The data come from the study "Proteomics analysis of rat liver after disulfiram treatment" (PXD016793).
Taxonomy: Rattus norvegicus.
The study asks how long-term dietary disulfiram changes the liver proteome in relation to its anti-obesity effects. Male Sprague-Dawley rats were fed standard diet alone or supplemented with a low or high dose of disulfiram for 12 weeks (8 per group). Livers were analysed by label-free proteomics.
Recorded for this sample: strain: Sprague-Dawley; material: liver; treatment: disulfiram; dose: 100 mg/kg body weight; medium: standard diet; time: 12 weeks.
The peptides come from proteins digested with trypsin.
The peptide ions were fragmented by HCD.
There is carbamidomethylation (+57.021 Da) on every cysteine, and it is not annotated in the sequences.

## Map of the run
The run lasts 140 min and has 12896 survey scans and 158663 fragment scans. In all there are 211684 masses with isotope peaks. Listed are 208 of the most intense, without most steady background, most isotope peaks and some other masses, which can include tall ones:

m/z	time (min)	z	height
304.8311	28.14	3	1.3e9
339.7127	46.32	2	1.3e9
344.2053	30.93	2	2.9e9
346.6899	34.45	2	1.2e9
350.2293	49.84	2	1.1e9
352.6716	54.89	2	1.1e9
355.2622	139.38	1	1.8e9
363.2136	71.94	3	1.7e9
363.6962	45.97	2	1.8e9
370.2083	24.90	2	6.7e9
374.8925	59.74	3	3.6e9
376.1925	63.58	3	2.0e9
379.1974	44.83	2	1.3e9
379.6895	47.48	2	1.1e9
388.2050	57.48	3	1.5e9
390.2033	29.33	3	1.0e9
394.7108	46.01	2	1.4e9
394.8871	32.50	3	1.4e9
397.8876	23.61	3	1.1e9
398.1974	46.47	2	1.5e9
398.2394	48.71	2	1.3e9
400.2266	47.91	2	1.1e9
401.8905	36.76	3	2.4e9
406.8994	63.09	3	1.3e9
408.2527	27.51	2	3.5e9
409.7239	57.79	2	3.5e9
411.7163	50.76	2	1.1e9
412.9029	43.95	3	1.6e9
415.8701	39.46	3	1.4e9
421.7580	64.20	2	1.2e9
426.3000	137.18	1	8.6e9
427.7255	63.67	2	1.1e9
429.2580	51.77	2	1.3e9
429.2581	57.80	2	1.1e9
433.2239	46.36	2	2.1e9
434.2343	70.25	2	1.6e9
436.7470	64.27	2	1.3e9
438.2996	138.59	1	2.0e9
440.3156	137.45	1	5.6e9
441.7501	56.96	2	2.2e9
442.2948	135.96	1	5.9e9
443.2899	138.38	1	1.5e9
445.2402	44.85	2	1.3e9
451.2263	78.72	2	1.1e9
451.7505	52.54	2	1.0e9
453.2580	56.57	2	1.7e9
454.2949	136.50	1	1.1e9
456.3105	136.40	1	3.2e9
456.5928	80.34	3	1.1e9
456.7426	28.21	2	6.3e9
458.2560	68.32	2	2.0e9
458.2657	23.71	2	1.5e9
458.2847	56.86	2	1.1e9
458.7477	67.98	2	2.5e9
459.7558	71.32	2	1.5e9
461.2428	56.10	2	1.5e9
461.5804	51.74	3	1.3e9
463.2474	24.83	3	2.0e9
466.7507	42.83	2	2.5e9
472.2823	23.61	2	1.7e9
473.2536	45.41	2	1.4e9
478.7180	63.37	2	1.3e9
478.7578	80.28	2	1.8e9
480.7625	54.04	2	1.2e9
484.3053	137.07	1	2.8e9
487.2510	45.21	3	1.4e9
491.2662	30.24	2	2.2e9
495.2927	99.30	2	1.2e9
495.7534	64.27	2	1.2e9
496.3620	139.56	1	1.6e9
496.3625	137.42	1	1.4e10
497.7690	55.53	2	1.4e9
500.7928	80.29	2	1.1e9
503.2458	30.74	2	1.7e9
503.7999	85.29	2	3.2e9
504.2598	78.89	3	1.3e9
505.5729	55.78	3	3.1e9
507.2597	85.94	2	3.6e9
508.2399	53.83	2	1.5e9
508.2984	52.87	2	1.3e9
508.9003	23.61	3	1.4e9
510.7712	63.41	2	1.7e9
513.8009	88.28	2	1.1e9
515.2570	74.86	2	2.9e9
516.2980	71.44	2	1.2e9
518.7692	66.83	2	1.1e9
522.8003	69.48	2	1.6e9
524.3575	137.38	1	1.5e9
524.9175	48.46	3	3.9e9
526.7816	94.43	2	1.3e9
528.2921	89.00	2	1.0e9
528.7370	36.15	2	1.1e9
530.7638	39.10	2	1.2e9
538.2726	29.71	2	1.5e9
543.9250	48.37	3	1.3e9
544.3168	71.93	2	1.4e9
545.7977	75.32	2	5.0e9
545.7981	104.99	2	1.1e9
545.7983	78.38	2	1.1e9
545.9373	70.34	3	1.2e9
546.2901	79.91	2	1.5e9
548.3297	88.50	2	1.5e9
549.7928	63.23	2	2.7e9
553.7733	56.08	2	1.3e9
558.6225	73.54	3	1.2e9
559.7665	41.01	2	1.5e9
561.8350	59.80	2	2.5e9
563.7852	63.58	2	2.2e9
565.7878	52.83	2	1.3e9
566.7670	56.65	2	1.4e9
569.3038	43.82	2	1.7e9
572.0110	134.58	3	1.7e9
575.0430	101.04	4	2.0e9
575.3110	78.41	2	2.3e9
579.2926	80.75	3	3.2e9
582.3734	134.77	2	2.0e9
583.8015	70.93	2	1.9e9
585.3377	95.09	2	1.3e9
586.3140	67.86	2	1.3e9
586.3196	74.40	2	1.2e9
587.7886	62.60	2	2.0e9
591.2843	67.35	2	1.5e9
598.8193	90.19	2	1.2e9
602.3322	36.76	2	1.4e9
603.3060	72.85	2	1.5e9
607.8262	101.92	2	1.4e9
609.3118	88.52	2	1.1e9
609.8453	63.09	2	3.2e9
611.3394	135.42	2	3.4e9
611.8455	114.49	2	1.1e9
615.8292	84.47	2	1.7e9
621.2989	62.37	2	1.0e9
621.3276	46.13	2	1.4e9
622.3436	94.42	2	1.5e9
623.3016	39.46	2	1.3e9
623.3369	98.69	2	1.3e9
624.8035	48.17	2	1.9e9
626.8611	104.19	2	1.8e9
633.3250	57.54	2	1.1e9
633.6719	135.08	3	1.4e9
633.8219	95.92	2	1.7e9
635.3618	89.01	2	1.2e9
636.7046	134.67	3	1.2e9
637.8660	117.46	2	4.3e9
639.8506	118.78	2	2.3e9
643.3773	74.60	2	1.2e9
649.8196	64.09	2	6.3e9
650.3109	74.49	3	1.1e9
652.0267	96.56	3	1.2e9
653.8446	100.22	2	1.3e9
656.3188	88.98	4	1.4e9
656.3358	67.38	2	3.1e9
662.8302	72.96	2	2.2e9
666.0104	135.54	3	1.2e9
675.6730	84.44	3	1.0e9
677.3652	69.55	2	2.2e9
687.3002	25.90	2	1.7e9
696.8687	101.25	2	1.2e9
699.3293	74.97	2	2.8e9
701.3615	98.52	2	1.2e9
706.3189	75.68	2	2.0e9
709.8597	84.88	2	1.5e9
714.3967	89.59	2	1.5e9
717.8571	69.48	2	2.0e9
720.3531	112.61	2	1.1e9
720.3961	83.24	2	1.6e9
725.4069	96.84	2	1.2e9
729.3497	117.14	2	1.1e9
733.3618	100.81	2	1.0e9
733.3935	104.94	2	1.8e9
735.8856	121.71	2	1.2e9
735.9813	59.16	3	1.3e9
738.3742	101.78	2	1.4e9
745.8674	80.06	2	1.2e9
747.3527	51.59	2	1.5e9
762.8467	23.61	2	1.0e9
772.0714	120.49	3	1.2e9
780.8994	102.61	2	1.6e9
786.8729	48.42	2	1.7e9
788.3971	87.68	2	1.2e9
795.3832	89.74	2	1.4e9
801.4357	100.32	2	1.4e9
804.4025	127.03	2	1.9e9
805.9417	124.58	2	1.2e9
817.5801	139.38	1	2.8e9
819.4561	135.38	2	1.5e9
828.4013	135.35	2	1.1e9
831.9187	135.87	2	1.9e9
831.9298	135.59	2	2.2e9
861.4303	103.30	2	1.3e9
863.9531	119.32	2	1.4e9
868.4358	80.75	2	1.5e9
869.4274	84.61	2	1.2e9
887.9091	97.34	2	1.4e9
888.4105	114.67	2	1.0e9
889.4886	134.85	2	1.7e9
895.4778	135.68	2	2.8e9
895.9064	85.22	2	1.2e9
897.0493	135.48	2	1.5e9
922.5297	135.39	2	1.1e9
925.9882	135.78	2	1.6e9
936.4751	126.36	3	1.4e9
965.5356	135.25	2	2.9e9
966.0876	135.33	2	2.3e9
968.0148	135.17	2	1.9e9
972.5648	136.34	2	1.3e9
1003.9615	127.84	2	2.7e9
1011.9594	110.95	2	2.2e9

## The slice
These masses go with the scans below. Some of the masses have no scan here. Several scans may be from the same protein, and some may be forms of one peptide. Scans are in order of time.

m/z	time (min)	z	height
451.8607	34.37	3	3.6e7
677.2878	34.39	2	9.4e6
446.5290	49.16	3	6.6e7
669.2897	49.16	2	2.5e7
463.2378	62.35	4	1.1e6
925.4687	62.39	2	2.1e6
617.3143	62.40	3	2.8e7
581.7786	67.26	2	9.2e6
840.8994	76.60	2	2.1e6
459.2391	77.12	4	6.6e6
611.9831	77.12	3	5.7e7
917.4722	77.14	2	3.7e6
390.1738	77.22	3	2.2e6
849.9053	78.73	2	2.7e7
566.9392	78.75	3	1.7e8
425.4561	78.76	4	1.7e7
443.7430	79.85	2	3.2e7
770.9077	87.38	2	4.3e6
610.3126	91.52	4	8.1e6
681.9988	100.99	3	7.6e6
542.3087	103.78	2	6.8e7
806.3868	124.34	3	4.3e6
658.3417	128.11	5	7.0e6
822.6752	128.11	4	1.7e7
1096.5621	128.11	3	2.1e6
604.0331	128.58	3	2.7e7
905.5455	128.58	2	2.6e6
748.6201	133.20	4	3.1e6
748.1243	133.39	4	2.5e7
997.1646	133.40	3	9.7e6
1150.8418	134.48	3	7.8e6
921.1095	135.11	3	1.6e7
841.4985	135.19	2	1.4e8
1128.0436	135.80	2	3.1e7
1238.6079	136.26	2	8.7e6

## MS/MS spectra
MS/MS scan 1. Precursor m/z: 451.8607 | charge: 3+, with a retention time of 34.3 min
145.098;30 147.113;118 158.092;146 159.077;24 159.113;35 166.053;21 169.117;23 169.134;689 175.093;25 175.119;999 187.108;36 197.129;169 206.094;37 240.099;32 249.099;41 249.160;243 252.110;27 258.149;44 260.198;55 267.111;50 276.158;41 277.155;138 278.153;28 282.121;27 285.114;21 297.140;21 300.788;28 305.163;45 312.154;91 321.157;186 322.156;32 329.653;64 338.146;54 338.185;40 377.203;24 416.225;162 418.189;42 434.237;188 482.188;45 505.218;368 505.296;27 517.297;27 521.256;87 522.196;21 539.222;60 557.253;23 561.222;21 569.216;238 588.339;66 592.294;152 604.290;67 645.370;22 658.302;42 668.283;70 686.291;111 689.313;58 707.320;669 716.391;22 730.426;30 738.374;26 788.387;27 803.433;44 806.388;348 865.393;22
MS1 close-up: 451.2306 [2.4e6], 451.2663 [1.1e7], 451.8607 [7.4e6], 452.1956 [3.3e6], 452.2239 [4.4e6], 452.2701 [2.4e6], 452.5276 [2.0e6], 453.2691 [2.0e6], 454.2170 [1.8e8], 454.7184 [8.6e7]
Marked peaks: [(158.092, "y1-NH3"), (159.077, "b2"), (175.119, "y1"), (285.114, "y4^2"), (322.156, "y2"), (418.189, "y3-CH4SO"), (482.188, "y3"), (505.218, "y4-CH4SO"), (522.196, "b5-NH3"), (539.222, "b5"), (569.216, "y4"), (604.290, "y5-CH4SO"), (668.283, "y5"), (686.291, "b6")]
Top hit: TGEHNFVSCM(ox)R [0.99]
Another precursor seems to contribute: VSQAAADLK, 2+, precursor 451.75. Ions: y1 147.113, b2 187.108, y2 260.198, y5 517.297, y6 588.339, y7 716.391, y8 803.433

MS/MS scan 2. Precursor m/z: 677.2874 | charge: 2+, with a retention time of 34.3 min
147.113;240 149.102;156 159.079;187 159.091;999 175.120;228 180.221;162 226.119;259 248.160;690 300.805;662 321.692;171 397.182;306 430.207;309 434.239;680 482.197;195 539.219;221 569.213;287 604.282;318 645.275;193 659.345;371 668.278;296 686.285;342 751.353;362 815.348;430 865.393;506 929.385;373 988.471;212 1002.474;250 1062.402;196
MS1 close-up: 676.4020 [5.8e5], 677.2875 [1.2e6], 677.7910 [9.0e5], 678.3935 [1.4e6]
The same neutral mass as scan 1, at another charge and at about the same time. Recurring here: scan 1's b2, b5, b6, y1, y4 and y5.
Marked peaks: [(159.079, "b2"), (175.120, "y1"), (539.219, "b5"), (569.213, "y4"), (604.282, "y5-CH4SO"), (668.278, "y5"), (686.285, "b6"), (751.353, "y6-CH4SO"), (815.348, "y6"), (865.393, "y7-CH4SO"), (929.385, "y7")]
Top hit: TGEHNFVSCM(ox)R [0.99]

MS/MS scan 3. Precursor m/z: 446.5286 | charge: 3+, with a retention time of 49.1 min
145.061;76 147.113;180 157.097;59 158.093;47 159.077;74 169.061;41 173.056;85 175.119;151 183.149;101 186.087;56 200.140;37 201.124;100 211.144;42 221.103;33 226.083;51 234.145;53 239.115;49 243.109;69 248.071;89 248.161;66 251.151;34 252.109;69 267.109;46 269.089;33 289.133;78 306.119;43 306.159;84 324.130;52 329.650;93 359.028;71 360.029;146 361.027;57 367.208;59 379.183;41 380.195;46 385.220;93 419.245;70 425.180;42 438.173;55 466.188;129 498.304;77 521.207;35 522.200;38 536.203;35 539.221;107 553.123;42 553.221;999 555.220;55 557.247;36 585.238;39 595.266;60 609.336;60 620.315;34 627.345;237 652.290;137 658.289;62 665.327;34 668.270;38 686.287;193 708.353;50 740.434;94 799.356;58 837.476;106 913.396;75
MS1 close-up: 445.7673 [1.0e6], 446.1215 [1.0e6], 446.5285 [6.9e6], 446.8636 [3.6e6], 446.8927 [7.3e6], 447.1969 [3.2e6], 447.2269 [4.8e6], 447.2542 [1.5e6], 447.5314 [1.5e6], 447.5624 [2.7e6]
Compared with scan 2, the neutral mass is about 16.00 Da lighter. Recurring here: scan 2's b2, b5, b6 and y1. Shifted by that mass: that scan's y4 to 553.221, y5 to 652.290, y6 to 799.356, y7 to 913.396.
Marked peaks: [(158.093, "y1-NH3"), (159.077, "b2"), (175.119, "y1"), (239.115, "int(EH-CO)"), (248.071, "int(SC)"), (252.109, "int(HN)"), (267.109, "int(EH)"), (289.133, "y2-NH3"), (306.119, "int(GEH-H2O)"), (306.159, "y2"), (324.130, "int(GEH)"), (425.180, "b4"), (438.173, "int(GEHN)"), (466.188, "y3"), (521.207, "b5-H2O"), (522.200, "b5-NH3"), (539.221, "b5"), (553.221, "y4"), (652.290, "y5"), (658.289, "a6"), (668.270, "b6-H2O"), (686.287, "b6"), (799.356, "y6"), (913.396, "y7")]
Top hit: TGEHNFVSCMR [0.99]
Another precursor seems to contribute: GDNQSPIELHTK, 3+, precursor 446.89. Ions: y1 147.113, b2 173.056, y2 248.161, y3 385.220, y4 498.304, y5 627.345, y6 740.434, y7 837.476

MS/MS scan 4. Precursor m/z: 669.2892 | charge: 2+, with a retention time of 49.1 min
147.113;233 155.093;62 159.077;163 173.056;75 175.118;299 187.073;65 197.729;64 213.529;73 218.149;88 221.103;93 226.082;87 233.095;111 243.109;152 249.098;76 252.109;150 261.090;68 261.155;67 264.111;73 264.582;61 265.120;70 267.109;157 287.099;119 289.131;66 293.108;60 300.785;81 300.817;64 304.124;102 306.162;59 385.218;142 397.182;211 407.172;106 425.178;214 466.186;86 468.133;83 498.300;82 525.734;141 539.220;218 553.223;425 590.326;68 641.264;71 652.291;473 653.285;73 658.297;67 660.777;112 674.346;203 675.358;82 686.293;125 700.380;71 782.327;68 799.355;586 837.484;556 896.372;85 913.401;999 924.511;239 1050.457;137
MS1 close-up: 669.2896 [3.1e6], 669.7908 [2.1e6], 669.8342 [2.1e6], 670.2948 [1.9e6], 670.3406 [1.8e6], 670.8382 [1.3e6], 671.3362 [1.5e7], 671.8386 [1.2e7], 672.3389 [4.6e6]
The same neutral mass as scan 3, at another charge and at about the same time. The peaks in common include that scan's b6, y1, y2, y3, y4, y5, y6 and y7.
Marked peaks: [(159.077, "b2"), (175.118, "y1"), (187.073, "int(GE)"), (249.098, "int(EH-H2O)"), (252.109, "int(HN)"), (267.109, "int(EH)"), (289.131, "y2-NH3"), (306.162, "y2"), (397.182, "a4"), (407.172, "b4-H2O"), (425.178, "b4"), (466.186, "y3"), (525.734, "y8^2"), (539.220, "b5"), (553.223, "y4"), (652.291, "y5"), (658.297, "a6"), (660.777, "precursor-NH3^2"), (686.293, "b6"), (782.327, "y6-NH3"), (799.355, "y6"), (896.372, "y7-NH3"), (913.401, "y7"), (1050.457, "y8")]
Top hit: TGEHNFVSCMR [0.99]
Another precursor seems to contribute: GDNQSPIELHTK, 2+, precursor 669.84. Ions: y1 147.113, b2 173.056, b3 287.099, y3 385.218, y4 498.300, y7 837.484, y8 924.511

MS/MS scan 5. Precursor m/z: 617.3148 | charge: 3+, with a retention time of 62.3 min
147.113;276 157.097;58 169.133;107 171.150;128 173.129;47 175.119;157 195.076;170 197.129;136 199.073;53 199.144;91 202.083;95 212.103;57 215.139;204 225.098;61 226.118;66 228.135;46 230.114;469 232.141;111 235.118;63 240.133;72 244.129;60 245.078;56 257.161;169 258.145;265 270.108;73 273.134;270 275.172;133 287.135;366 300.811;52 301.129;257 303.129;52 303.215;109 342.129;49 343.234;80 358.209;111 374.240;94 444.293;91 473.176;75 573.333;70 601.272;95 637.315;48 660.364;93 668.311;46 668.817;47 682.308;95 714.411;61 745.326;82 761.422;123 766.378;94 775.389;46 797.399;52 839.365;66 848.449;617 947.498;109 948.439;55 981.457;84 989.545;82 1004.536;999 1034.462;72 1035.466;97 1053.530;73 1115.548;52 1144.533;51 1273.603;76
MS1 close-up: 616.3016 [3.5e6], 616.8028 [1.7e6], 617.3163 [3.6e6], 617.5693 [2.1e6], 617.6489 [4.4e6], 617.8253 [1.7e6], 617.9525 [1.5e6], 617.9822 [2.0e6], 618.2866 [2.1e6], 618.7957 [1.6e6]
Marked peaks: [(147.113, "y1"), (257.161, "y2-H2O"), (258.145, "y2-NH3"), (273.134, "a2"), (275.172, "y2"), (301.129, "b2"), (374.240, "y3"), (473.176, "b4"), (601.272, "b5"), (682.308, "b13^2"), (797.399, "b7"), (989.545, "y10-CH4SO"), (1053.530, "y10")]
Top hit: HYGDKPVGM(ox)GGTFLVQK [0.99]

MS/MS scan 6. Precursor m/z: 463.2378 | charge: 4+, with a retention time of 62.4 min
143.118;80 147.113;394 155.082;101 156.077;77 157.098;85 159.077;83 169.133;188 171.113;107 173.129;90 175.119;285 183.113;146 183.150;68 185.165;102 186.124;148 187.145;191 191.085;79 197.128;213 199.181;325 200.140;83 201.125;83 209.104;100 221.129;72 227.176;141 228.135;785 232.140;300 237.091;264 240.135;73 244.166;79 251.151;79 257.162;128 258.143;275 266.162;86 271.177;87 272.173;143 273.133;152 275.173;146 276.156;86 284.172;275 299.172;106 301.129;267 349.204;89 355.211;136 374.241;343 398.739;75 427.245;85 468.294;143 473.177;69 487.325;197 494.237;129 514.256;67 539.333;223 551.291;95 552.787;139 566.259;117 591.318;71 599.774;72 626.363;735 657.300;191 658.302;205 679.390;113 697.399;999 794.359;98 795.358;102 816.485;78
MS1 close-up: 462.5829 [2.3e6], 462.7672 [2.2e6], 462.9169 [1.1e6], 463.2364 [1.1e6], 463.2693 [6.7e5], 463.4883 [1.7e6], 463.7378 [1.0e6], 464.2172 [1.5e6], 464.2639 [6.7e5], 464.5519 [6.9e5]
The same neutral mass as scan 5, at another charge and at about the same time. Recurring here: that scan's b2, b4, y1, y2 and y3.
Marked peaks: [(147.113, "y1"), (237.091, "b4^2"), (244.166, "y4^2"), (257.162, "y2-H2O"), (258.143, "y2-NH3"), (273.133, "a2"), (275.173, "y2"), (301.129, "b2"), (374.241, "y3"), (473.177, "b4"), (487.325, "y4"), (599.774, "b12-H2O^2")]
Top hit: HYGDKPVGM(ox)GGTFLVQK [0.90]

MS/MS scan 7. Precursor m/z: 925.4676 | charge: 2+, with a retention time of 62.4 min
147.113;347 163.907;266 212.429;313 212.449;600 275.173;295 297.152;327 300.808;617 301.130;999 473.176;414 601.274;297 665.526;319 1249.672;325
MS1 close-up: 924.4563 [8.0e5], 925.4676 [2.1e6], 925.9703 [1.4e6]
The same neutral mass as scan 6, at another charge and at about the same time. Recurring here: scan 6's b2, b4, y1 and y2.
Marked peaks: [(147.113, "y1"), (275.173, "y2"), (301.130, "b2"), (473.176, "b4"), (601.274, "b5"), (1249.672, "y12")]
Top hit: HYGDKPVGM(ox)GGTFLVQK [0.90]

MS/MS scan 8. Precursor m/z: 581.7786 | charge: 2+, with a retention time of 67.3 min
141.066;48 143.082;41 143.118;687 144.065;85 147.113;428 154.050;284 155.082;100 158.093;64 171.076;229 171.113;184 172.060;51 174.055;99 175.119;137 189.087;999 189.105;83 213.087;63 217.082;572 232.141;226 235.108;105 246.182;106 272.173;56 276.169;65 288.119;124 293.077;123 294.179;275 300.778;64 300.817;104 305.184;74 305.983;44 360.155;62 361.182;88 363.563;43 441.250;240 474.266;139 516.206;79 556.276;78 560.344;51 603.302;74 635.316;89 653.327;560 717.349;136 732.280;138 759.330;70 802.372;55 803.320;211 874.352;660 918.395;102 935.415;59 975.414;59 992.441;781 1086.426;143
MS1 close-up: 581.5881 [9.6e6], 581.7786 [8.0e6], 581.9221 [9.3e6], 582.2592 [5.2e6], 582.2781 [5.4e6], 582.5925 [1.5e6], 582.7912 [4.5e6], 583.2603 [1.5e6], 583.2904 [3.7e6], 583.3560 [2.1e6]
Marked peaks: [(143.118, "a2"), (158.093, "y1-NH3"), (171.113, "b2"), (175.119, "y1"), (232.141, "y2"), (361.182, "y3"), (474.266, "y4"), (603.302, "y5"), (717.349, "y6"), (802.372, "b7"), (918.395, "y7-NH3"), (935.415, "y7"), (975.414, "y8-NH3"), (992.441, "y8")]
Top hit: AVGW(diox)NELEGR [0.90]

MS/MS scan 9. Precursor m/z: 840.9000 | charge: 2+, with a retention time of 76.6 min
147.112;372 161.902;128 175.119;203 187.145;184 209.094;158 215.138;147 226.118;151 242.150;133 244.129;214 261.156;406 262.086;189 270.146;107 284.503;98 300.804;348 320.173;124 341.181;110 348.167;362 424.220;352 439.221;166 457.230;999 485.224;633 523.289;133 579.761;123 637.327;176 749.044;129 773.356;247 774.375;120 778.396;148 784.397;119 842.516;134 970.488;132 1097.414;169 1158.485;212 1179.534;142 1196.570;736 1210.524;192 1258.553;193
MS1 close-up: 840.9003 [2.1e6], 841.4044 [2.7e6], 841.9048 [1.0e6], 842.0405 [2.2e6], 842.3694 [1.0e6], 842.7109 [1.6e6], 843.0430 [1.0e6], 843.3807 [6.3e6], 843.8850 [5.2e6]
Marked peaks: [(147.112, "y1"), (244.129, "y2-NH3"), (261.156, "y2"), (320.173, "a3"), (348.167, "b3"), (424.220, "y3"), (457.230, "a4"), (485.224, "b4"), (523.289, "y4"), (579.761, "b9^2"), (637.327, "y5"), (784.397, "y6"), (970.488, "y7"), (1179.534, "y9-NH3"), (1196.570, "y9")]
Top hit: LD(-h2o)HHPEWFNVYNK [0.85]; alternatively other [0.15]

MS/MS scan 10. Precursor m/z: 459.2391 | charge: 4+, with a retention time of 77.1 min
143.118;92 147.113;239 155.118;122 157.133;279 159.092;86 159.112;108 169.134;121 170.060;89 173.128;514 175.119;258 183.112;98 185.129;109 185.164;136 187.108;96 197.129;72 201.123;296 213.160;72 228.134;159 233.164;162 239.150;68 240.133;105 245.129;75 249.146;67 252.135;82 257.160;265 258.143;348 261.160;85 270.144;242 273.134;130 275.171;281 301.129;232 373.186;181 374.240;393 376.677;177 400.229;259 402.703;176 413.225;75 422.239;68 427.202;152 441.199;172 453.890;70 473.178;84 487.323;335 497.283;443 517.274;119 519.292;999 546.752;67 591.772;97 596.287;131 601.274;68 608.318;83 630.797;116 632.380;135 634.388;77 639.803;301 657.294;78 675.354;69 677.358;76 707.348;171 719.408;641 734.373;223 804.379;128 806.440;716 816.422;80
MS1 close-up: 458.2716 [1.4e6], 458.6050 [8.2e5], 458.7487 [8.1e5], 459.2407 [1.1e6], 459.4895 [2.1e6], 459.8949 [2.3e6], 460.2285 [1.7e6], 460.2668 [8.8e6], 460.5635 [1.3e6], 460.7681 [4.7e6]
Against scan 7, the neutral mass is about 15.99 Da lighter. Recurring here: scan 7's b2, b4, b5, y1 and y2.
Marked peaks: [(147.113, "y1"), (257.160, "y2-H2O"), (258.143, "y2-NH3"), (273.134, "a2"), (275.171, "y2"), (301.129, "b2"), (374.240, "y3"), (473.178, "b4"), (487.323, "y4"), (591.772, "b12-H2O^2"), (601.274, "b5"), (634.388, "y5")]
Top hit: HYGDKPVGMGGTFLVQK [0.99]

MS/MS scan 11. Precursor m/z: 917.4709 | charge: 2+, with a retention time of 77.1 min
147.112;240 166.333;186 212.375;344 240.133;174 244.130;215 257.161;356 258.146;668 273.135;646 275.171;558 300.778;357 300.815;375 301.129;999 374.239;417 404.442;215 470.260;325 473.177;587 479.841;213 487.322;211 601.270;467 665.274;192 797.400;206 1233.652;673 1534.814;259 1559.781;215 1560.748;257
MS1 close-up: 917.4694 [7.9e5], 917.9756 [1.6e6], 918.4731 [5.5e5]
The same neutral mass as scan 10, at another charge and at about the same time. Shared peaks include that scan's b2, b4, b5, y1, y2, y3 and y4.
Marked peaks: [(147.112, "y1"), (244.130, "int(DK)"), (257.161, "y2-H2O"), (258.146, "y2-NH3"), (273.135, "a2"), (275.171, "y2"), (301.129, "b2"), (374.239, "y3"), (473.177, "b4"), (487.322, "y4"), (601.270, "b5"), (797.400, "b7"), (1233.652, "y12"), (1559.781, "b15")]
Top hit: HYGDKPVGMGGTFLVQK [0.99]

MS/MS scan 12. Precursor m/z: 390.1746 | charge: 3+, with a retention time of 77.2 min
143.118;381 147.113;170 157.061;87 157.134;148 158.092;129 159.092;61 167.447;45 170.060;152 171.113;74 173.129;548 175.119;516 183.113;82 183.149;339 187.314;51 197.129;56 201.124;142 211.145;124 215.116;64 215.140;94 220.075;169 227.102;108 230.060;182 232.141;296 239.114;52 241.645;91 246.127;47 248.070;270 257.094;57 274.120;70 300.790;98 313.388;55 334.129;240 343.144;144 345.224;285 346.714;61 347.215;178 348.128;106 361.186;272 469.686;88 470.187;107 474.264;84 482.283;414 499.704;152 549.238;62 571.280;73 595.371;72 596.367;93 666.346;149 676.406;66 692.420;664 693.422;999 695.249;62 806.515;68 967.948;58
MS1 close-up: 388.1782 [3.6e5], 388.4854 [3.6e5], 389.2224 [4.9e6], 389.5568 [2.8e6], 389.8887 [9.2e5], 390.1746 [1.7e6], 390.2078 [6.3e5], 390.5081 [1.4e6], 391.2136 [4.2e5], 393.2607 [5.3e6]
Compared with scan 8, the neutral mass is about 5.96 Da heavier. The peaks in common include that scan's b2, y1, y2, y3 and y4.
Marked peaks: [(143.118, "a2"), (158.092, "y1-NH3"), (159.092, "imm. W"), (171.113, "b2"), (175.119, "y1"), (215.116, "y2-NH3"), (232.141, "y2"), (361.186, "y3"), (474.264, "y4"), (499.704, "y8^2"), (549.238, "y9^2"), (695.249, "b6")]
Top hit: AVGWNELEGR, carrying a calcium ion in place of two protons (+37.947 Da) at an undetermined site [0.90]

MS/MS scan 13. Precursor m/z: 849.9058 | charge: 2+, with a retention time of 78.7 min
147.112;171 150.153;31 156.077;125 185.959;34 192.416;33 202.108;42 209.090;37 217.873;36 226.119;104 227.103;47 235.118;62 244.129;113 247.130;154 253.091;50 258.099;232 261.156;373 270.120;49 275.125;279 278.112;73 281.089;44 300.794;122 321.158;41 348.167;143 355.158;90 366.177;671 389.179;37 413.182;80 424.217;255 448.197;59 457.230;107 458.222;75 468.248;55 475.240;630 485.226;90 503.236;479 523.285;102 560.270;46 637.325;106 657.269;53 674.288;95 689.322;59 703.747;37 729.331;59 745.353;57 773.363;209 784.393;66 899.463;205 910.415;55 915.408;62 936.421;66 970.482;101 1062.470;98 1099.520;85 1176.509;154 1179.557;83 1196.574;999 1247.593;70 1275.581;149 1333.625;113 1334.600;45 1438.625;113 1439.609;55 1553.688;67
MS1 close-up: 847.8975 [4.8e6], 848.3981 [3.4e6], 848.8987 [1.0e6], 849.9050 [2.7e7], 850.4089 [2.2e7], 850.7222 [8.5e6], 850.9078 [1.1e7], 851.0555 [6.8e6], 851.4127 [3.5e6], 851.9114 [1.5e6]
Compared with scan 9, the neutral mass is about 18.01 Da heavier. Recurring here: that scan's y1, y2, y3, y4, y5, y6, y7 and y9. Moved by the same mass: scan 9's b3 to 366.177, b4 to 503.236.
Marked peaks: [(147.112, "y1"), (209.090, "int(PE-H2O)"), (227.103, "int(PE)"), (235.118, "int(HP)"), (244.129, "y2-NH3"), (247.130, "int(HH-CO)"), (253.091, "int(DH)"), (261.156, "y2"), (275.125, "int(HH)"), (278.112, "int(YN)"), (348.167, "b3-H2O"), (366.177, "b3"), (413.182, "int(PEW)"), (424.217, "y3"), (448.197, "int(WFN)"), (475.240, "a4"), (485.226, "b4-H2O"), (503.236, "b4"), (523.285, "y4"), (637.325, "y5"), (674.288, "int(PEWFN)"), (729.331, "b6"), (773.363, "int(PEWFNV)"), (784.393, "y6"), (915.408, "b7"), (970.482, "y7"), (1062.470, "b8"), (1099.520, "y8"), (1176.509, "b9"), (1179.557, "y9-NH3"), (1196.574, "y9"), (1247.593, "a10"), (1275.581, "b10"), (1333.625, "y10")]
Top hit: LDHHPEWFNVYNK [0.99]

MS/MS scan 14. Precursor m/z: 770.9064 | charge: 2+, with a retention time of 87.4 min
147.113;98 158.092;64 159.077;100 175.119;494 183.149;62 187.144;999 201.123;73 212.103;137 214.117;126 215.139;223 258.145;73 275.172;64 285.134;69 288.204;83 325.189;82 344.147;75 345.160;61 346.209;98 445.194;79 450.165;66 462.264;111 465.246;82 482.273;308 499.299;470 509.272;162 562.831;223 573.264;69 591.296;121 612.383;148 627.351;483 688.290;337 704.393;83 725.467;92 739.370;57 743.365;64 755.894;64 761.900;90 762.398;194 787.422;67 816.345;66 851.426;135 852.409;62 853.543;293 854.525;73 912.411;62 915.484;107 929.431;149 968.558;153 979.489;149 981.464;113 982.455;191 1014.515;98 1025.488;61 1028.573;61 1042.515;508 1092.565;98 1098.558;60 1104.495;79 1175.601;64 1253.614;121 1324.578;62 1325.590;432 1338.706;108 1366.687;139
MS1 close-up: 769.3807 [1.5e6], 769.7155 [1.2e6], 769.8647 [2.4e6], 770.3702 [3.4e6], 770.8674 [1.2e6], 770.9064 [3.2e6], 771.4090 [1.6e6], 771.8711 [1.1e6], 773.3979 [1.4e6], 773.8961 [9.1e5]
Marked peaks: [(158.092, "y1-NH3"), (159.077, "b2"), (175.119, "y1"), (212.103, "int(PN)"), (288.204, "y2"), (325.189, "int(LPN)"), (482.273, "y4-NH3"), (499.299, "y4"), (562.831, "y9^2"), (573.264, "b5"), (612.383, "y5"), (627.351, "y10^2"), (688.290, "b6"), (725.467, "y6"), (761.900, "precursor-H2O^2"), (762.398, "precursor-NH3^2"), (816.345, "b7"), (912.411, "b8-NH3"), (929.431, "b8"), (968.558, "y8"), (1014.515, "a9"), (1025.488, "b9-NH3"), (1042.515, "b9"), (1253.614, "b11"), (1338.706, "a12"), (1366.687, "b12")]
Top hit: SAEERDQLLPNLR [0.99]

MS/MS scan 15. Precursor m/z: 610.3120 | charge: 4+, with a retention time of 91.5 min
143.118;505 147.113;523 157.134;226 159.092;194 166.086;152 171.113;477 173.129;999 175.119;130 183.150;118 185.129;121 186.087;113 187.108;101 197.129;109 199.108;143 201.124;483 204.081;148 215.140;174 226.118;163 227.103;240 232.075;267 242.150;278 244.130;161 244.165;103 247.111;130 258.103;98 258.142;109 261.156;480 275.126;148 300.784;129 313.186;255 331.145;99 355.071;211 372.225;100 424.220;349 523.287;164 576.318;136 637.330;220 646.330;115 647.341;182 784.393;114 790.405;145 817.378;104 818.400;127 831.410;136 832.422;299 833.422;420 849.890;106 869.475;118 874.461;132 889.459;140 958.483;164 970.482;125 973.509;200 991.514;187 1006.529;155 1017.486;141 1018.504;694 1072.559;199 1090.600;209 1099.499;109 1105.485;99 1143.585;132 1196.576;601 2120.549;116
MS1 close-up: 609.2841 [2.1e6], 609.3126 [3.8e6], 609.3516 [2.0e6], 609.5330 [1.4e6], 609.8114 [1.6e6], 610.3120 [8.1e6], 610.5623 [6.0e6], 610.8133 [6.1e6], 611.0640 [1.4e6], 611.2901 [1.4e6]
Against scan 13, the neutral mass is about 739.42 Da heavier. The peaks in common include that scan's y1, y2, y3, y4, y5, y6, y7 and y9.
Marked peaks: [(143.118, "a2"), (147.113, "y1"), (159.092, "imm. W"), (171.113, "b2"), (244.130, "y2-NH3"), (261.156, "y2"), (313.186, "int(ALQ)"), (424.220, "y3"), (523.287, "y4"), (637.330, "y5"), (784.393, "y6"), (958.483, "b16^2"), (970.482, "y7"), (1196.576, "y9")]
Top hit: VALQAEKLDHHPEWFNVYNK [0.99]

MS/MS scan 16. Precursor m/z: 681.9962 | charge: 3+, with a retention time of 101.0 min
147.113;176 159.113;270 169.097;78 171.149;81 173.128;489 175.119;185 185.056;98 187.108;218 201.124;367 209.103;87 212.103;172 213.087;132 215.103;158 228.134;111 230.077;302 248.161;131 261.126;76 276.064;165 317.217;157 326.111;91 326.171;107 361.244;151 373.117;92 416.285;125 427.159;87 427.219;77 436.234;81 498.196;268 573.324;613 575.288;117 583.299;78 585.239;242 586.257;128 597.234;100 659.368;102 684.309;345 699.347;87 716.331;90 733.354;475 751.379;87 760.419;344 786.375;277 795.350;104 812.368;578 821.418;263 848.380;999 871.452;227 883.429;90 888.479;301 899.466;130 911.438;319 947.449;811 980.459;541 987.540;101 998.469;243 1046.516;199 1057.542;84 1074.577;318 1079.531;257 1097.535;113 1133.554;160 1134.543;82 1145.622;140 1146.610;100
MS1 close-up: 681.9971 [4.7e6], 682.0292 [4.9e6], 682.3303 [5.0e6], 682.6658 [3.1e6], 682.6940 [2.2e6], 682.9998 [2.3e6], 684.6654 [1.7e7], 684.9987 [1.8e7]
Marked peaks: [(147.113, "y1"), (159.113, "int(VS-CO)"), (169.097, "int(VS-H2O)"), (187.108, "int(VS)"), (209.103, "int(AH)"), (213.087, "int(PD)"), (215.103, "int(VD)"), (228.134, "int(VQ)"), (230.077, "b2"), (248.161, "y2"), (276.064, "int(DC)"), (326.171, "int(PDL)"), (361.244, "y3"), (373.117, "int(DCP)"), (427.219, "int(PDLT)"), (573.324, "y5"), (585.239, "b5"), (684.309, "b6"), (716.331, "y6-NH3"), (733.354, "y6"), (812.368, "b7"), (848.380, "y7"), (911.438, "b8"), (947.449, "y8"), (980.459, "b9-H2O"), (998.469, "b9"), (1046.516, "y9"), (1079.531, "b10-H2O"), (1097.535, "b10"), (1133.554, "y10")]
Top hit: DNFAHVQVSVVDCPDLTK [0.99]
Another precursor seems to contribute: TVLM(ox)NPNIASVQTNEVGLK, 3+, precursor 682.03. Ions: b2 201.124, y3 317.217, y4 416.285, b5 575.288, y6 659.368, y7 760.419, y8 888.479, b8 899.466, y9 987.540, y10 1074.577, y11 1145.622

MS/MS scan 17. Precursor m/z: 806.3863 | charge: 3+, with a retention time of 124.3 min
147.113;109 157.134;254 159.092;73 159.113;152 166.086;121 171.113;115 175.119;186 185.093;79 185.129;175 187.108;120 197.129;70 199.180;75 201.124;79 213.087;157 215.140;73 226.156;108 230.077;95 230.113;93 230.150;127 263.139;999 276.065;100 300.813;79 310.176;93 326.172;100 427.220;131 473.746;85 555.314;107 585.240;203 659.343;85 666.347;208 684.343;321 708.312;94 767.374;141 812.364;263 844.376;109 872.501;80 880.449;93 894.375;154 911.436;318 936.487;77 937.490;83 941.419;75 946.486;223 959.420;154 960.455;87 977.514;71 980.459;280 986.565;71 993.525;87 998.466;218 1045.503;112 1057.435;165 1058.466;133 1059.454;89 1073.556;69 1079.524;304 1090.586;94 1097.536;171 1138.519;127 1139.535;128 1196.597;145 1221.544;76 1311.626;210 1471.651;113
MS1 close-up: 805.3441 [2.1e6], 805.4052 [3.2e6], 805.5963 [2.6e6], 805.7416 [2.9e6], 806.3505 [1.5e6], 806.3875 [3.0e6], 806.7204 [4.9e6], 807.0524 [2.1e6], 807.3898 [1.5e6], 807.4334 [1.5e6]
Compared with scan 16, the neutral mass is about 373.17 Da heavier. Recurring here: that scan's b2, b5, b7, b8, b9 and b10. Shifted by that mass: scan 16's y5 to 946.486 (y8 here), y7 to 1221.544 (y10 here).
Marked peaks: [(159.113, "int(VS-CO)"), (166.086, "y1"), (185.093, "int(PD-CO)"), (187.108, "int(VS)"), (197.129, "int(LT-H2O)"), (213.087, "int(PD)"), (215.140, "int(LT)"), (230.077, "b2"), (230.150, "int(TK)"), (263.139, "y2"), (276.065, "int(DC)"), (326.172, "int(PDL)"), (427.220, "int(PDLT)"), (473.746, "y8^2"), (555.314, "int(PDLTK)"), (585.240, "b5"), (812.364, "b7"), (911.436, "b8"), (946.486, "y8"), (980.459, "b9-H2O"), (998.466, "b9"), (1079.524, "b10-H2O"), (1097.536, "b10"), (1196.597, "b11"), (1221.544, "y10"), (1311.626, "b12"), (1471.651, "b13")]
Top hit: DNFAHVQVSVVDCPDLTKEPF [0.99]

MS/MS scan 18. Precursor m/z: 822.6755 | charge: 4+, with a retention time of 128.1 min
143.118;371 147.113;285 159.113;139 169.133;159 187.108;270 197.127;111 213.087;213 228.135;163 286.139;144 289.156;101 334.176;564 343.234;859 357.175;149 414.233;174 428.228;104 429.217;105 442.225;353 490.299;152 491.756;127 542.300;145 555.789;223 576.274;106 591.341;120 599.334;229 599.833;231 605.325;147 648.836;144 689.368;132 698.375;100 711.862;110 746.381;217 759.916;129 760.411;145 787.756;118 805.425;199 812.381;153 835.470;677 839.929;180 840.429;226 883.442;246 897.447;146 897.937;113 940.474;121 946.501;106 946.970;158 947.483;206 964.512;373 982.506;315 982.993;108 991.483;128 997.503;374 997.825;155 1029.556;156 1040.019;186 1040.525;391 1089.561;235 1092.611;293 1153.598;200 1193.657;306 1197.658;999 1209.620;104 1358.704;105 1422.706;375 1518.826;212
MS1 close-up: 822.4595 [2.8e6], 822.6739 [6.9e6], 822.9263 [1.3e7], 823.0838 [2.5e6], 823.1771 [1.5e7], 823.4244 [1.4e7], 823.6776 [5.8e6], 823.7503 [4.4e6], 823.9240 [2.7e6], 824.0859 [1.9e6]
Marked peaks: [(143.118, "a2"), (147.113, "y1"), (159.113, "int(VS-CO)"), (169.133, "int(PV-CO)"), (187.108, "int(VS)"), (197.127, "int(PV)"), (213.087, "int(PD)"), (228.135, "int(VQ)"), (343.234, "y3"), (414.233, "b4"), (442.225, "b8^2"), (490.299, "y4"), (491.756, "b9^2"), (555.789, "b10^2"), (591.341, "y5"), (605.325, "b11^2"), (648.836, "b12^2"), (689.368, "b13-H2O^2"), (698.375, "b13^2"), (746.381, "b7"), (759.916, "y13^2"), (760.411, "y13^2+i"), (805.425, "b15^2"), (835.470, "y7"), (839.929, "y14^2"), (840.429, "y14^2+i"), (883.442, "b8"), (897.447, "y15^2"), (946.501, "y8-H2O"), (946.970, "y16^2"), (947.483, "y8-NH3"), (964.512, "y8"), (982.506, "b9"), (991.483, "b18^2"), (1040.019, "y18^2"), (1040.525, "y18^2+i"), (1089.561, "y19^2"), (1092.611, "y9"), (1153.598, "y20^2"), (1193.657, "y10"), (1209.620, "b11"), (1518.826, "y13")]
Top hit: GLKDNFAHVQVSVVDCPDLTKEPFTFPVK [0.99]

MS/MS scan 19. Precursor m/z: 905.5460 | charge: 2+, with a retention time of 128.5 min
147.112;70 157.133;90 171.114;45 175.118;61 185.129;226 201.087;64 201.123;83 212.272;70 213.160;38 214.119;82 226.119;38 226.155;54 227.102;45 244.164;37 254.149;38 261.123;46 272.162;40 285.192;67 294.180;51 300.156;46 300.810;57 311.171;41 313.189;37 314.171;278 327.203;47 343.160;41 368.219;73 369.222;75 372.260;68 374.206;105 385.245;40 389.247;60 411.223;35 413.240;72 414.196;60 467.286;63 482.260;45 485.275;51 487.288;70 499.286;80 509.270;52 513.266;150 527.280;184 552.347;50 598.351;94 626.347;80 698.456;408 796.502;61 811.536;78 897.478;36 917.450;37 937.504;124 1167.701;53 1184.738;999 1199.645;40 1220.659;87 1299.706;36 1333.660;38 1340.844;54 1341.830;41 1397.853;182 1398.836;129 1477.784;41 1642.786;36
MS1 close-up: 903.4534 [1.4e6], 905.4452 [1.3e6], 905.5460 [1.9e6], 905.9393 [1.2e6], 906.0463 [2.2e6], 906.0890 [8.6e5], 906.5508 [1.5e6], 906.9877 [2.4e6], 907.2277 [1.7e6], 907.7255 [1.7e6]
Marked peaks: [(147.112, "y1"), (157.133, "a2"), (185.129, "b2"), (201.087, "int(AE)"), (213.160, "int(LV)"), (214.119, "int(VN)"), (254.149, "int(GVP)"), (261.123, "int(PY)"), (300.156, "int(AEV)"), (311.171, "int(GGVP)"), (313.189, "int(VGGV)"), (314.171, "b3"), (327.203, "int(LVN)"), (343.160, "int(EVGG)"), (374.206, "int(PYL)"), (385.245, "a4"), (389.247, "y3"), (413.240, "b4"), (499.286, "a6"), (509.270, "b6-H2O"), (527.280, "b6"), (552.347, "int(PLVNK)"), (598.351, "a7"), (626.347, "b7"), (698.456, "y6"), (811.536, "y7"), (1167.701, "y10-NH3"), (1184.738, "y10"), (1340.844, "y12"), (1397.853, "y13")]
Top hit: IAEVGGVPYLLPLVNKK [0.99]
Another precursor seems to contribute: ERIPEALAGPPSDFGLFLSDDDPKK, 3+, precursor 905.46. Ions: y3 372.260, y4 487.288, y8 917.450, b9 937.504

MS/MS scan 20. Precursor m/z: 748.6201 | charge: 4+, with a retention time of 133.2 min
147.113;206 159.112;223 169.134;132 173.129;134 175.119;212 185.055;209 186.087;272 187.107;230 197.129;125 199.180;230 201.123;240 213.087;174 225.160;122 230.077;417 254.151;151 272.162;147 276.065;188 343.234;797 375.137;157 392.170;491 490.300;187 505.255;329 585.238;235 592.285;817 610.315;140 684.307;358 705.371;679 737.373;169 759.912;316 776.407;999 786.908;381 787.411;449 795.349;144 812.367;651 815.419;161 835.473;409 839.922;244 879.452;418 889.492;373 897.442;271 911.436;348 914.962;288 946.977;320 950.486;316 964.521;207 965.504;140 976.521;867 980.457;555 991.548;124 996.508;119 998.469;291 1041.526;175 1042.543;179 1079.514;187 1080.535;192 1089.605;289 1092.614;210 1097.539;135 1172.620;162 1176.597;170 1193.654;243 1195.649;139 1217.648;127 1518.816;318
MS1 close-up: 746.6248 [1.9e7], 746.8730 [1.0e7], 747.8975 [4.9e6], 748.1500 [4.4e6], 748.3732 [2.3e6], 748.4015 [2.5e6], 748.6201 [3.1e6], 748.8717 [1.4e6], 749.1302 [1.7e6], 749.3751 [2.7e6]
Marked peaks: [(147.113, "y1"), (230.077, "b2"), (343.234, "y3"), (490.300, "y4"), (585.238, "b5"), (684.307, "b6"), (759.912, "y13^2"), (795.349, "b7-NH3"), (812.367, "b7"), (835.473, "y7"), (839.922, "y14^2"), (897.442, "y15^2"), (911.436, "b8"), (946.977, "y16^2"), (964.521, "y8"), (980.457, "b9-H2O"), (996.508, "y17^2"), (998.469, "b9"), (1079.514, "b10-H2O"), (1092.614, "y9"), (1097.539, "b10"), (1193.654, "y10"), (1518.816, "y13")]
Top hit: DNFAHVQVSVVDCPDLTKEPFTFPVK isolated at M+2 [0.90]

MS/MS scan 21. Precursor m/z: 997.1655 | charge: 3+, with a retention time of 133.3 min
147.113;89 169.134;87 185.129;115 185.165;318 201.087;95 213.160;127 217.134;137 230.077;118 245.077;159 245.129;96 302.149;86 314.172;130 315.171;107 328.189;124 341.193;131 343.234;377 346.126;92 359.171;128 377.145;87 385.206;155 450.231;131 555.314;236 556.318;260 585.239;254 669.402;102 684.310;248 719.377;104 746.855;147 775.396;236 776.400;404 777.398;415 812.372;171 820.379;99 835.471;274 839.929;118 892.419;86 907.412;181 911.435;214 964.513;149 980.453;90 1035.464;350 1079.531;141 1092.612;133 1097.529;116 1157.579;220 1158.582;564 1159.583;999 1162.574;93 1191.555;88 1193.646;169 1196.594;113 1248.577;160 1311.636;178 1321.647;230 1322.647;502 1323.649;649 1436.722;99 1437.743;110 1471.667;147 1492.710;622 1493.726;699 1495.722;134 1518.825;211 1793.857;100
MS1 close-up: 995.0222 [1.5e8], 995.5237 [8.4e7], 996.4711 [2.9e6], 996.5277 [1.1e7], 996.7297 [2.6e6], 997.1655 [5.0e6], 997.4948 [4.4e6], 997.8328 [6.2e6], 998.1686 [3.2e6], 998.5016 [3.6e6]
Against scan 18, this peptide measures about 298.20 Da lighter. Recurring here: scan 18's y1, y3, y7, y8, y9, y10, y13 and y14^2. Shifted by that mass: that scan's b8 to 585.239 (b5 here), b9 to 684.310 (b6 here), b11 to 911.435 (b8 here).
Marked peaks: [(147.113, "y1"), (230.077, "b2"), (314.172, "int(VVD)"), (343.234, "y3"), (377.145, "b3"), (555.314, "int(PDLTK)"), (585.239, "b5"), (684.310, "b6"), (812.372, "b7"), (835.471, "y7"), (839.929, "y14^2"), (911.435, "b8"), (964.513, "y8"), (980.453, "b9-H2O"), (1079.531, "b10-H2O"), (1092.612, "y9"), (1097.529, "b10"), (1191.555, "b21-NH3^2"), (1193.646, "y10"), (1196.594, "b11"), (1311.636, "b12"), (1437.743, "y25^2"), (1471.667, "b13"), (1518.825, "y13"), (1793.857, "y15")]
Top hit: DNFAHVQVSVVDCPDLTKEPFTFPVK [0.99]

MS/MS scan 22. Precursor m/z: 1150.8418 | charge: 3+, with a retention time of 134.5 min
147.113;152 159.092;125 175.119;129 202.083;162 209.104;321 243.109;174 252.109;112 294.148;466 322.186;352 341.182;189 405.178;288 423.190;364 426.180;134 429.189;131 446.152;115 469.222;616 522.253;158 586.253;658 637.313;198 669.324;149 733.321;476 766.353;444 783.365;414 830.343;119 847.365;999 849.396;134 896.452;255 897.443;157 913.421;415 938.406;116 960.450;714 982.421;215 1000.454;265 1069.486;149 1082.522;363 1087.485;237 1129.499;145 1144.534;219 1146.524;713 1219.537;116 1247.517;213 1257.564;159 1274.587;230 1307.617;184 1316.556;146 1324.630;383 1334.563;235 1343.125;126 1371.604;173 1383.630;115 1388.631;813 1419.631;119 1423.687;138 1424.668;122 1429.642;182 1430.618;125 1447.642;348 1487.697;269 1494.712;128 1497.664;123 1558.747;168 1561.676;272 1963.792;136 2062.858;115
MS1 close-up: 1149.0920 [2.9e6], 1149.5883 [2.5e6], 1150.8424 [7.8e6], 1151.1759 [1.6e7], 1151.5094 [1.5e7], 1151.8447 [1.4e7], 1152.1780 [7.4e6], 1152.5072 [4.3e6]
Marked peaks: [(147.113, "y1"), (159.092, "imm. W"), (202.083, "int(NS)"), (209.104, "b2"), (243.109, "int(NQ)"), (294.148, "y2"), (322.186, "b3"), (405.178, "y3-H2O"), (423.190, "y3"), (429.189, "int(NQW)"), (446.152, "int(NSDE)"), (469.222, "b4"), (522.253, "y4-CH4SO"), (586.253, "y4"), (637.313, "b6"), (669.324, "y5-CH4SO"), (733.321, "y5"), (766.353, "b7"), (783.365, "y6-CH4SO"), (830.343, "y6-NH3"), (847.365, "y6"), (896.452, "y7-CH4SO"), (913.421, "b8"), (960.450, "y7"), (982.421, "b18^2"), (1000.454, "b9"), (1069.486, "b10-H2O"), (1082.522, "y8-CH4SO"), (1087.485, "b10"), (1129.499, "y8-NH3"), (1146.524, "y8"), (1247.517, "b11"), (1257.564, "y9-NH3"), (1274.587, "y9"), (1324.630, "y10-CH4SO"), (1334.563, "b12"), (1371.604, "y10-NH3"), (1383.630, "b13-CH4SO"), (1388.631, "y10"), (1419.631, "a13"), (1447.642, "b13"), (1487.697, "y11"), (1558.747, "y12"), (1561.676, "b14")]
Top hit: AHIM(ox)PAEFSSCSLNSDEAVNQWLNFYEM(ox)K [0.99]

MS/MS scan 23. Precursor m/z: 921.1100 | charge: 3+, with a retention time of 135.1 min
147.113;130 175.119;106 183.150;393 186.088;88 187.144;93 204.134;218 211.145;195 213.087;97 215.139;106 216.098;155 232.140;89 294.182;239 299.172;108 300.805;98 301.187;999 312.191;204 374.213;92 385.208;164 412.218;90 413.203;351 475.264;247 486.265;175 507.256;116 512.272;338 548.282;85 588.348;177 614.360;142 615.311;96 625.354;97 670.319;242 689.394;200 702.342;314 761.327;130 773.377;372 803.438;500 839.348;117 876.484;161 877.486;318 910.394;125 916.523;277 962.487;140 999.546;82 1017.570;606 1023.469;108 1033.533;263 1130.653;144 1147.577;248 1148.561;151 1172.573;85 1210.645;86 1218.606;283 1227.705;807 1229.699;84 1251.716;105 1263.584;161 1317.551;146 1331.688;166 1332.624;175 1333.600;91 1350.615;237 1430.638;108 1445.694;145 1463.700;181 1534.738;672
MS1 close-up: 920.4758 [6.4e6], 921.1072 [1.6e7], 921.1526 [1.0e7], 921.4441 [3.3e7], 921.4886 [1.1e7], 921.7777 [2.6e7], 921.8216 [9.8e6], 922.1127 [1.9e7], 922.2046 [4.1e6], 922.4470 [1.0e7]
Marked peaks: [(147.113, "y1"), (204.134, "y2"), (299.172, "int(LAN)"), (301.187, "y3"), (412.218, "y4-NH3"), (486.265, "y5"), (507.256, "b4"), (615.311, "y6"), (670.319, "b5"), (702.342, "y7"), (773.377, "y8"), (1033.533, "y10"), (1147.577, "y11"), (1218.606, "y12"), (1317.551, "b11"), (1331.688, "y13"), (1430.638, "b12")]
Top hit: YSQKYPDFGCALLANLFASEGQPGK [0.90]

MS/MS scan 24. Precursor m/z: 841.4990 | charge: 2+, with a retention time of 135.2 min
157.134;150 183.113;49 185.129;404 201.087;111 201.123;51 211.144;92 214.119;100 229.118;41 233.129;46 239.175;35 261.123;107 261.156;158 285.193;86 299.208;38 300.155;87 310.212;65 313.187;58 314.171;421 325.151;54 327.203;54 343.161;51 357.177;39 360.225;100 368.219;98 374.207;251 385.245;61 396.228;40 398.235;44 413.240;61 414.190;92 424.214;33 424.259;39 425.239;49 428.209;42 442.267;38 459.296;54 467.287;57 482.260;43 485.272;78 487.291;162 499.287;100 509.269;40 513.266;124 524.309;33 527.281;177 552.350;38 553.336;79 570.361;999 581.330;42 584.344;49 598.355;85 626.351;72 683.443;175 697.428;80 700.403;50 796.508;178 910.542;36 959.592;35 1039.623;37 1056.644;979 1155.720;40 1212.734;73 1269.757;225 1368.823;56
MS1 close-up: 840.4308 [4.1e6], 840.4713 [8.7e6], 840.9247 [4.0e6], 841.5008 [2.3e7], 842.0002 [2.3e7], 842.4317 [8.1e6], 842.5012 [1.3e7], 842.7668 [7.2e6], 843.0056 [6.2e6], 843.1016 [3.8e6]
Compared with scan 19, the neutral mass is about 128.09 Da lighter. Recurring here: that scan's b2, b3, b4, b6 and b7. Shifted by that mass: that scan's y3 to 261.156 (y2 here), y6 to 570.361 (y5 here), y7 to 683.443 (y6 here), y10 to 1056.644 (y9 here), y12 to 1212.734 (y11 here).
Marked peaks: [(157.134, "a2"), (185.129, "b2"), (201.087, "int(AE)"), (201.123, "int(EV-CO)"), (211.144, "int(LP)"), (214.119, "int(VN)"), (229.118, "int(EV)"), (233.129, "int(PY-CO)"), (261.123, "int(PY)"), (261.156, "y2"), (300.155, "int(AEV)"), (310.212, "int(PLV)"), (313.187, "int(VGGV)"), (314.171, "b3"), (327.203, "int(LVN)"), (343.161, "int(EVGG)"), (357.177, "int(AEVG)"), (360.225, "y3"), (374.207, "int(PYL)"), (385.245, "a4"), (413.240, "b4"), (424.259, "int(PLVN)"), (487.291, "int(PYLL)"), (499.287, "a6"), (509.269, "b6-H2O"), (527.281, "b6"), (553.336, "y5-NH3"), (570.361, "y5"), (584.344, "int(PYLLP)"), (598.355, "y11-NH3^2"), (626.351, "b7"), (683.443, "y6"), (697.428, "int(PYLLPL)"), (959.592, "y8"), (1039.623, "y9-NH3"), (1056.644, "y9"), (1155.720, "y10"), (1212.734, "y11"), (1269.757, "y12"), (1368.823, "y13")]
Top hit: IAEVGGVPYLLPLVNK [0.99]

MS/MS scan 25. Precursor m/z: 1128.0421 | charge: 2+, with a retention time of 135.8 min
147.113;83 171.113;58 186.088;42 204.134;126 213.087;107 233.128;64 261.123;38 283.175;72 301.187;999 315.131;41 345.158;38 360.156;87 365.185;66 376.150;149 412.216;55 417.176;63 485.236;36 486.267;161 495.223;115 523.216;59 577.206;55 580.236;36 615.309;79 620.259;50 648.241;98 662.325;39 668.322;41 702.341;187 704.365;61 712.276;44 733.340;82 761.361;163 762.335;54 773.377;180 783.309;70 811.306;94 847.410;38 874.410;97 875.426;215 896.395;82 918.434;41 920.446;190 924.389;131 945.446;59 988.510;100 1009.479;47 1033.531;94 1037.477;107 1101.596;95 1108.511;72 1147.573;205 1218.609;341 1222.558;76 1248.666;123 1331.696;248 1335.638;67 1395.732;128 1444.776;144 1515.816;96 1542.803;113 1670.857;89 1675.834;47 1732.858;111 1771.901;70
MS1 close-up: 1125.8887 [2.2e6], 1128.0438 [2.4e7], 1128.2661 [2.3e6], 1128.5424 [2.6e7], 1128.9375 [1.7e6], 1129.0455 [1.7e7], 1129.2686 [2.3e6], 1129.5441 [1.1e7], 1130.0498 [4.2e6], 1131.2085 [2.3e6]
Relative to scan 23, the neutral mass is about 506.24 Da lighter. Recurring here: that scan's y5, y6, y7, y8, y10, y11, y12 and y13. Moved by the same mass: that scan's b11 to 811.306 (b7 here), b12 to 924.389 (b8 here).
Marked peaks: [(147.113, "y1"), (186.088, "int(AN)"), (204.134, "y2"), (213.087, "int(PD)"), (233.128, "a2"), (261.123, "b2"), (283.175, "y3-H2O"), (301.187, "y3"), (315.131, "int(EGQ)"), (345.158, "int(CAL)"), (360.156, "int(PDF)"), (376.150, "b3"), (412.216, "y4-NH3"), (417.176, "int(PDFG)"), (486.267, "y5"), (495.223, "a4"), (523.216, "b4"), (577.206, "int(PDFGC)"), (580.236, "b5"), (615.309, "y6"), (648.241, "int(PDFGCA)"), (702.341, "y7"), (773.377, "y8"), (783.309, "a7"), (811.306, "b7"), (896.395, "a8"), (920.446, "y9"), (924.389, "b8"), (1009.479, "a9"), (1033.531, "y10"), (1037.477, "b9"), (1108.511, "b10"), (1147.573, "y11"), (1218.609, "y12"), (1222.558, "b11"), (1331.696, "y13"), (1335.638, "b12"), (1444.776, "y14"), (1515.816, "y15"), (1675.834, "y16"), (1732.858, "y17")]
Top hit: YPDFGCALLANLFASEGQPGK [0.99]
Another precursor seems to contribute: AVANETGAFFFLINGPEIMSK, 2+, precursor 1128.57. Ions: b2 171.113, y3 365.185, b5 485.236, y6 704.365, y8 875.426, y9 988.510, y10 1101.596, y11 1248.666, y12 1395.732, y13 1542.803, y15 1670.857, y16 1771.901

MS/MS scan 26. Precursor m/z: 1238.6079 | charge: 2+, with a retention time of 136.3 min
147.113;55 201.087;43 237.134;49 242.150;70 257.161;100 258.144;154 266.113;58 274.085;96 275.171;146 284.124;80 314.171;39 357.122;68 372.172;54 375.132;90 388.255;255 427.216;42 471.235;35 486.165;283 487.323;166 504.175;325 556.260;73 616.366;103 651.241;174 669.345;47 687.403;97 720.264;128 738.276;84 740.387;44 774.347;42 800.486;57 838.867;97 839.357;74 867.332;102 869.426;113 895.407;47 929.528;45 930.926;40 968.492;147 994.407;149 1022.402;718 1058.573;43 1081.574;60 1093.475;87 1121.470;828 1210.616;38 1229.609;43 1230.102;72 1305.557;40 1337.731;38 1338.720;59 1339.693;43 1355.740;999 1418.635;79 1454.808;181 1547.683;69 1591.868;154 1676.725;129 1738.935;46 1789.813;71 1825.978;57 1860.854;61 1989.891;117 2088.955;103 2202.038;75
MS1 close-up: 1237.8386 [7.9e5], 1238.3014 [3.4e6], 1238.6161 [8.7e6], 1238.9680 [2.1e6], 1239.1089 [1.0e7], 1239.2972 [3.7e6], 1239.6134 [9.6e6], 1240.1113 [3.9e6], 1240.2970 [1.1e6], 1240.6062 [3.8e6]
Marked peaks: [(147.113, "y1"), (201.087, "int(AE)"), (237.134, "int(HV)"), (242.150, "int(LQ)"), (257.161, "y2-H2O"), (258.144, "y2-NH3"), (274.085, "b2"), (275.171, "y2"), (314.171, "int(ELA)"), (357.122, "b3-H2O"), (375.132, "b3"), (388.255, "y3"), (427.216, "int(PSLE)"), (471.235, "int(SFHV)"), (486.165, "b4-H2O"), (487.323, "y4"), (504.175, "b4"), (556.260, "int(PSLEE)"), (616.366, "y5"), (651.241, "b5"), (669.345, "int(PSLEEL)"), (687.403, "y6"), (720.264, "b6-H2O"), (738.276, "b6"), (774.347, "b13^2"), (800.486, "y7"), (838.867, "b14^2"), (867.332, "b7-H2O"), (895.407, "b15^2"), (929.528, "y8"), (930.926, "b16^2"), (994.407, "a8"), (1022.402, "b8"), (1058.573, "y9"), (1093.475, "a9"), (1121.470, "b9"), (1229.609, "precursor-H2O^2"), (1230.102, "precursor-NH3^2"), (1305.557, "b11"), (1337.731, "y12-H2O"), (1338.720, "y12-NH3"), (1355.740, "y12"), (1418.635, "b12"), (1454.808, "y13"), (1547.683, "b13"), (1591.868, "y14"), (1676.725, "b14"), (1738.935, "y15"), (1789.813, "b15"), (1825.978, "y16"), (1860.854, "b16"), (1989.891, "b17"), (2088.955, "b18"), (2202.038, "b19")]
Top hit: (ac)-ACTEFSFHVPSLEELAEVLQK [0.99]

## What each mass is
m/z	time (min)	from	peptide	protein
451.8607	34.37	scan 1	TGEHNFVSCM(ox)R	Ester hydrolase C11orf54 homolog (Q5U2Q3)
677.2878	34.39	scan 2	TGEHNFVSCM(ox)R	Ester hydrolase C11orf54 homolog (Q5U2Q3)
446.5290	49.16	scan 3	TGEHNFVSCMR	Ester hydrolase C11orf54 homolog (Q5U2Q3)
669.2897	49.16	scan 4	TGEHNFVSCMR	Ester hydrolase C11orf54 homolog (Q5U2Q3)
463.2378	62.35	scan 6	HYGDKPVGM(ox)GGTFLVQK	Ester hydrolase C11orf54 homolog (Q5U2Q3)
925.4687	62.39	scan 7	HYGDKPVGM(ox)GGTFLVQK	Ester hydrolase C11orf54 homolog (Q5U2Q3)
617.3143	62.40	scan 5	HYGDKPVGM(ox)GGTFLVQK	Ester hydrolase C11orf54 homolog (Q5U2Q3)
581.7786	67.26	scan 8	AVGW(diox)NELEGR	Pcbd1
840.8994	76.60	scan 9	LD(-h2o)HHPEWFNVYNK	Pcbd1
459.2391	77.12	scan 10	HYGDKPVGMGGTFLVQK	Ester hydrolase C11orf54 homolog (Q5U2Q3)
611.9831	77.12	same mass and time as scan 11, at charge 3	HYGDKPVGMGGTFLVQK	Ester hydrolase C11orf54 homolog (Q5U2Q3)
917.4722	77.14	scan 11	HYGDKPVGMGGTFLVQK	Ester hydrolase C11orf54 homolog (Q5U2Q3)
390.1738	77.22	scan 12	AVGWNELEGR + a calcium ion in place of two protons (+37.947 Da) (site open)	Pcbd1
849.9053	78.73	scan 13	LDHHPEWFNVYNK	Pcbd1
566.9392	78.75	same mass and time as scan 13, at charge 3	LDHHPEWFNVYNK	Pcbd1
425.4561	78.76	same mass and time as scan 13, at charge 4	LDHHPEWFNVYNK	Pcbd1
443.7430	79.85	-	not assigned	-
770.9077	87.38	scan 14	SAEERDQLLPNLR	Pcbd1
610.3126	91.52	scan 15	VALQAEKLDHHPEWFNVYNK	Pcbd1
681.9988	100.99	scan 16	DNFAHVQVSVVDCPDLTK	Ester hydrolase C11orf54 homolog (Q5U2Q3)
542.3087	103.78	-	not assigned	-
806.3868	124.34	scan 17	DNFAHVQVSVVDCPDLTKEPF	Ester hydrolase C11orf54 homolog (Q5U2Q3)
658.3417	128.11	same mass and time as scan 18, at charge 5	GLKDNFAHVQVSVVDCPDLTKEPFTFPVK	Ester hydrolase C11orf54 homolog (Q5U2Q3)
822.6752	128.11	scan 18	GLKDNFAHVQVSVVDCPDLTKEPFTFPVK	Ester hydrolase C11orf54 homolog (Q5U2Q3)
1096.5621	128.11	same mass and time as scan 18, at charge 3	GLKDNFAHVQVSVVDCPDLTKEPFTFPVK	Ester hydrolase C11orf54 homolog (Q5U2Q3)
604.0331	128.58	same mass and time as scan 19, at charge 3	IAEVGGVPYLLPLVNKK	Ester hydrolase C11orf54 homolog (Q5U2Q3)
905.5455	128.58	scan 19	IAEVGGVPYLLPLVNKK	Ester hydrolase C11orf54 homolog (Q5U2Q3)
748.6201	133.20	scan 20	DNFAHVQVSVVDCPDLTKEPFTFPVK isolated at M+2	Ester hydrolase C11orf54 homolog (Q5U2Q3)
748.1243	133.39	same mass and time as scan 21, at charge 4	DNFAHVQVSVVDCPDLTKEPFTFPVK	Ester hydrolase C11orf54 homolog (Q5U2Q3)
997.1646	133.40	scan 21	DNFAHVQVSVVDCPDLTKEPFTFPVK	Ester hydrolase C11orf54 homolog (Q5U2Q3)
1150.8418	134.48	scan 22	AHIM(ox)PAEFSSCSLNSDEAVNQWLNFYEM(ox)K	Ester hydrolase C11orf54 homolog (Q5U2Q3)
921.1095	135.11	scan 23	YSQKYPDFGCALLANLFASEGQPGK	Ester hydrolase C11orf54 homolog (Q5U2Q3)
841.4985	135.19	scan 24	IAEVGGVPYLLPLVNK	Ester hydrolase C11orf54 homolog (Q5U2Q3)
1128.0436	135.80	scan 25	YPDFGCALLANLFASEGQPGK	Ester hydrolase C11orf54 homolog (Q5U2Q3)
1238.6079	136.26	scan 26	(ac)-ACTEFSFHVPSLEELAEVLQK	Ester hydrolase C11orf54 homolog (Q5U2Q3)

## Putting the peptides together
- Scans 1, 2, 3, 4, 5, 6, 7, 10, 11, 16, 17, 18, 19, 20, 21, 22, 23, 24, 25 and 26: 12 peptides of Ester hydrolase C11orf54 homolog (Q5U2Q3). These scans cover residues 2-51, 59-75, 145-169, 179-189, 195-211 and 216-244 of its 315 residues.
- Scans 8, 9, 12, 13, 14 and 15: 4 peptides of Pterin-4-alpha-carbinolamine dehydratase (Pcbd1, P61459). These scans cover residues 9-31 and 53-72 of its 104 residues.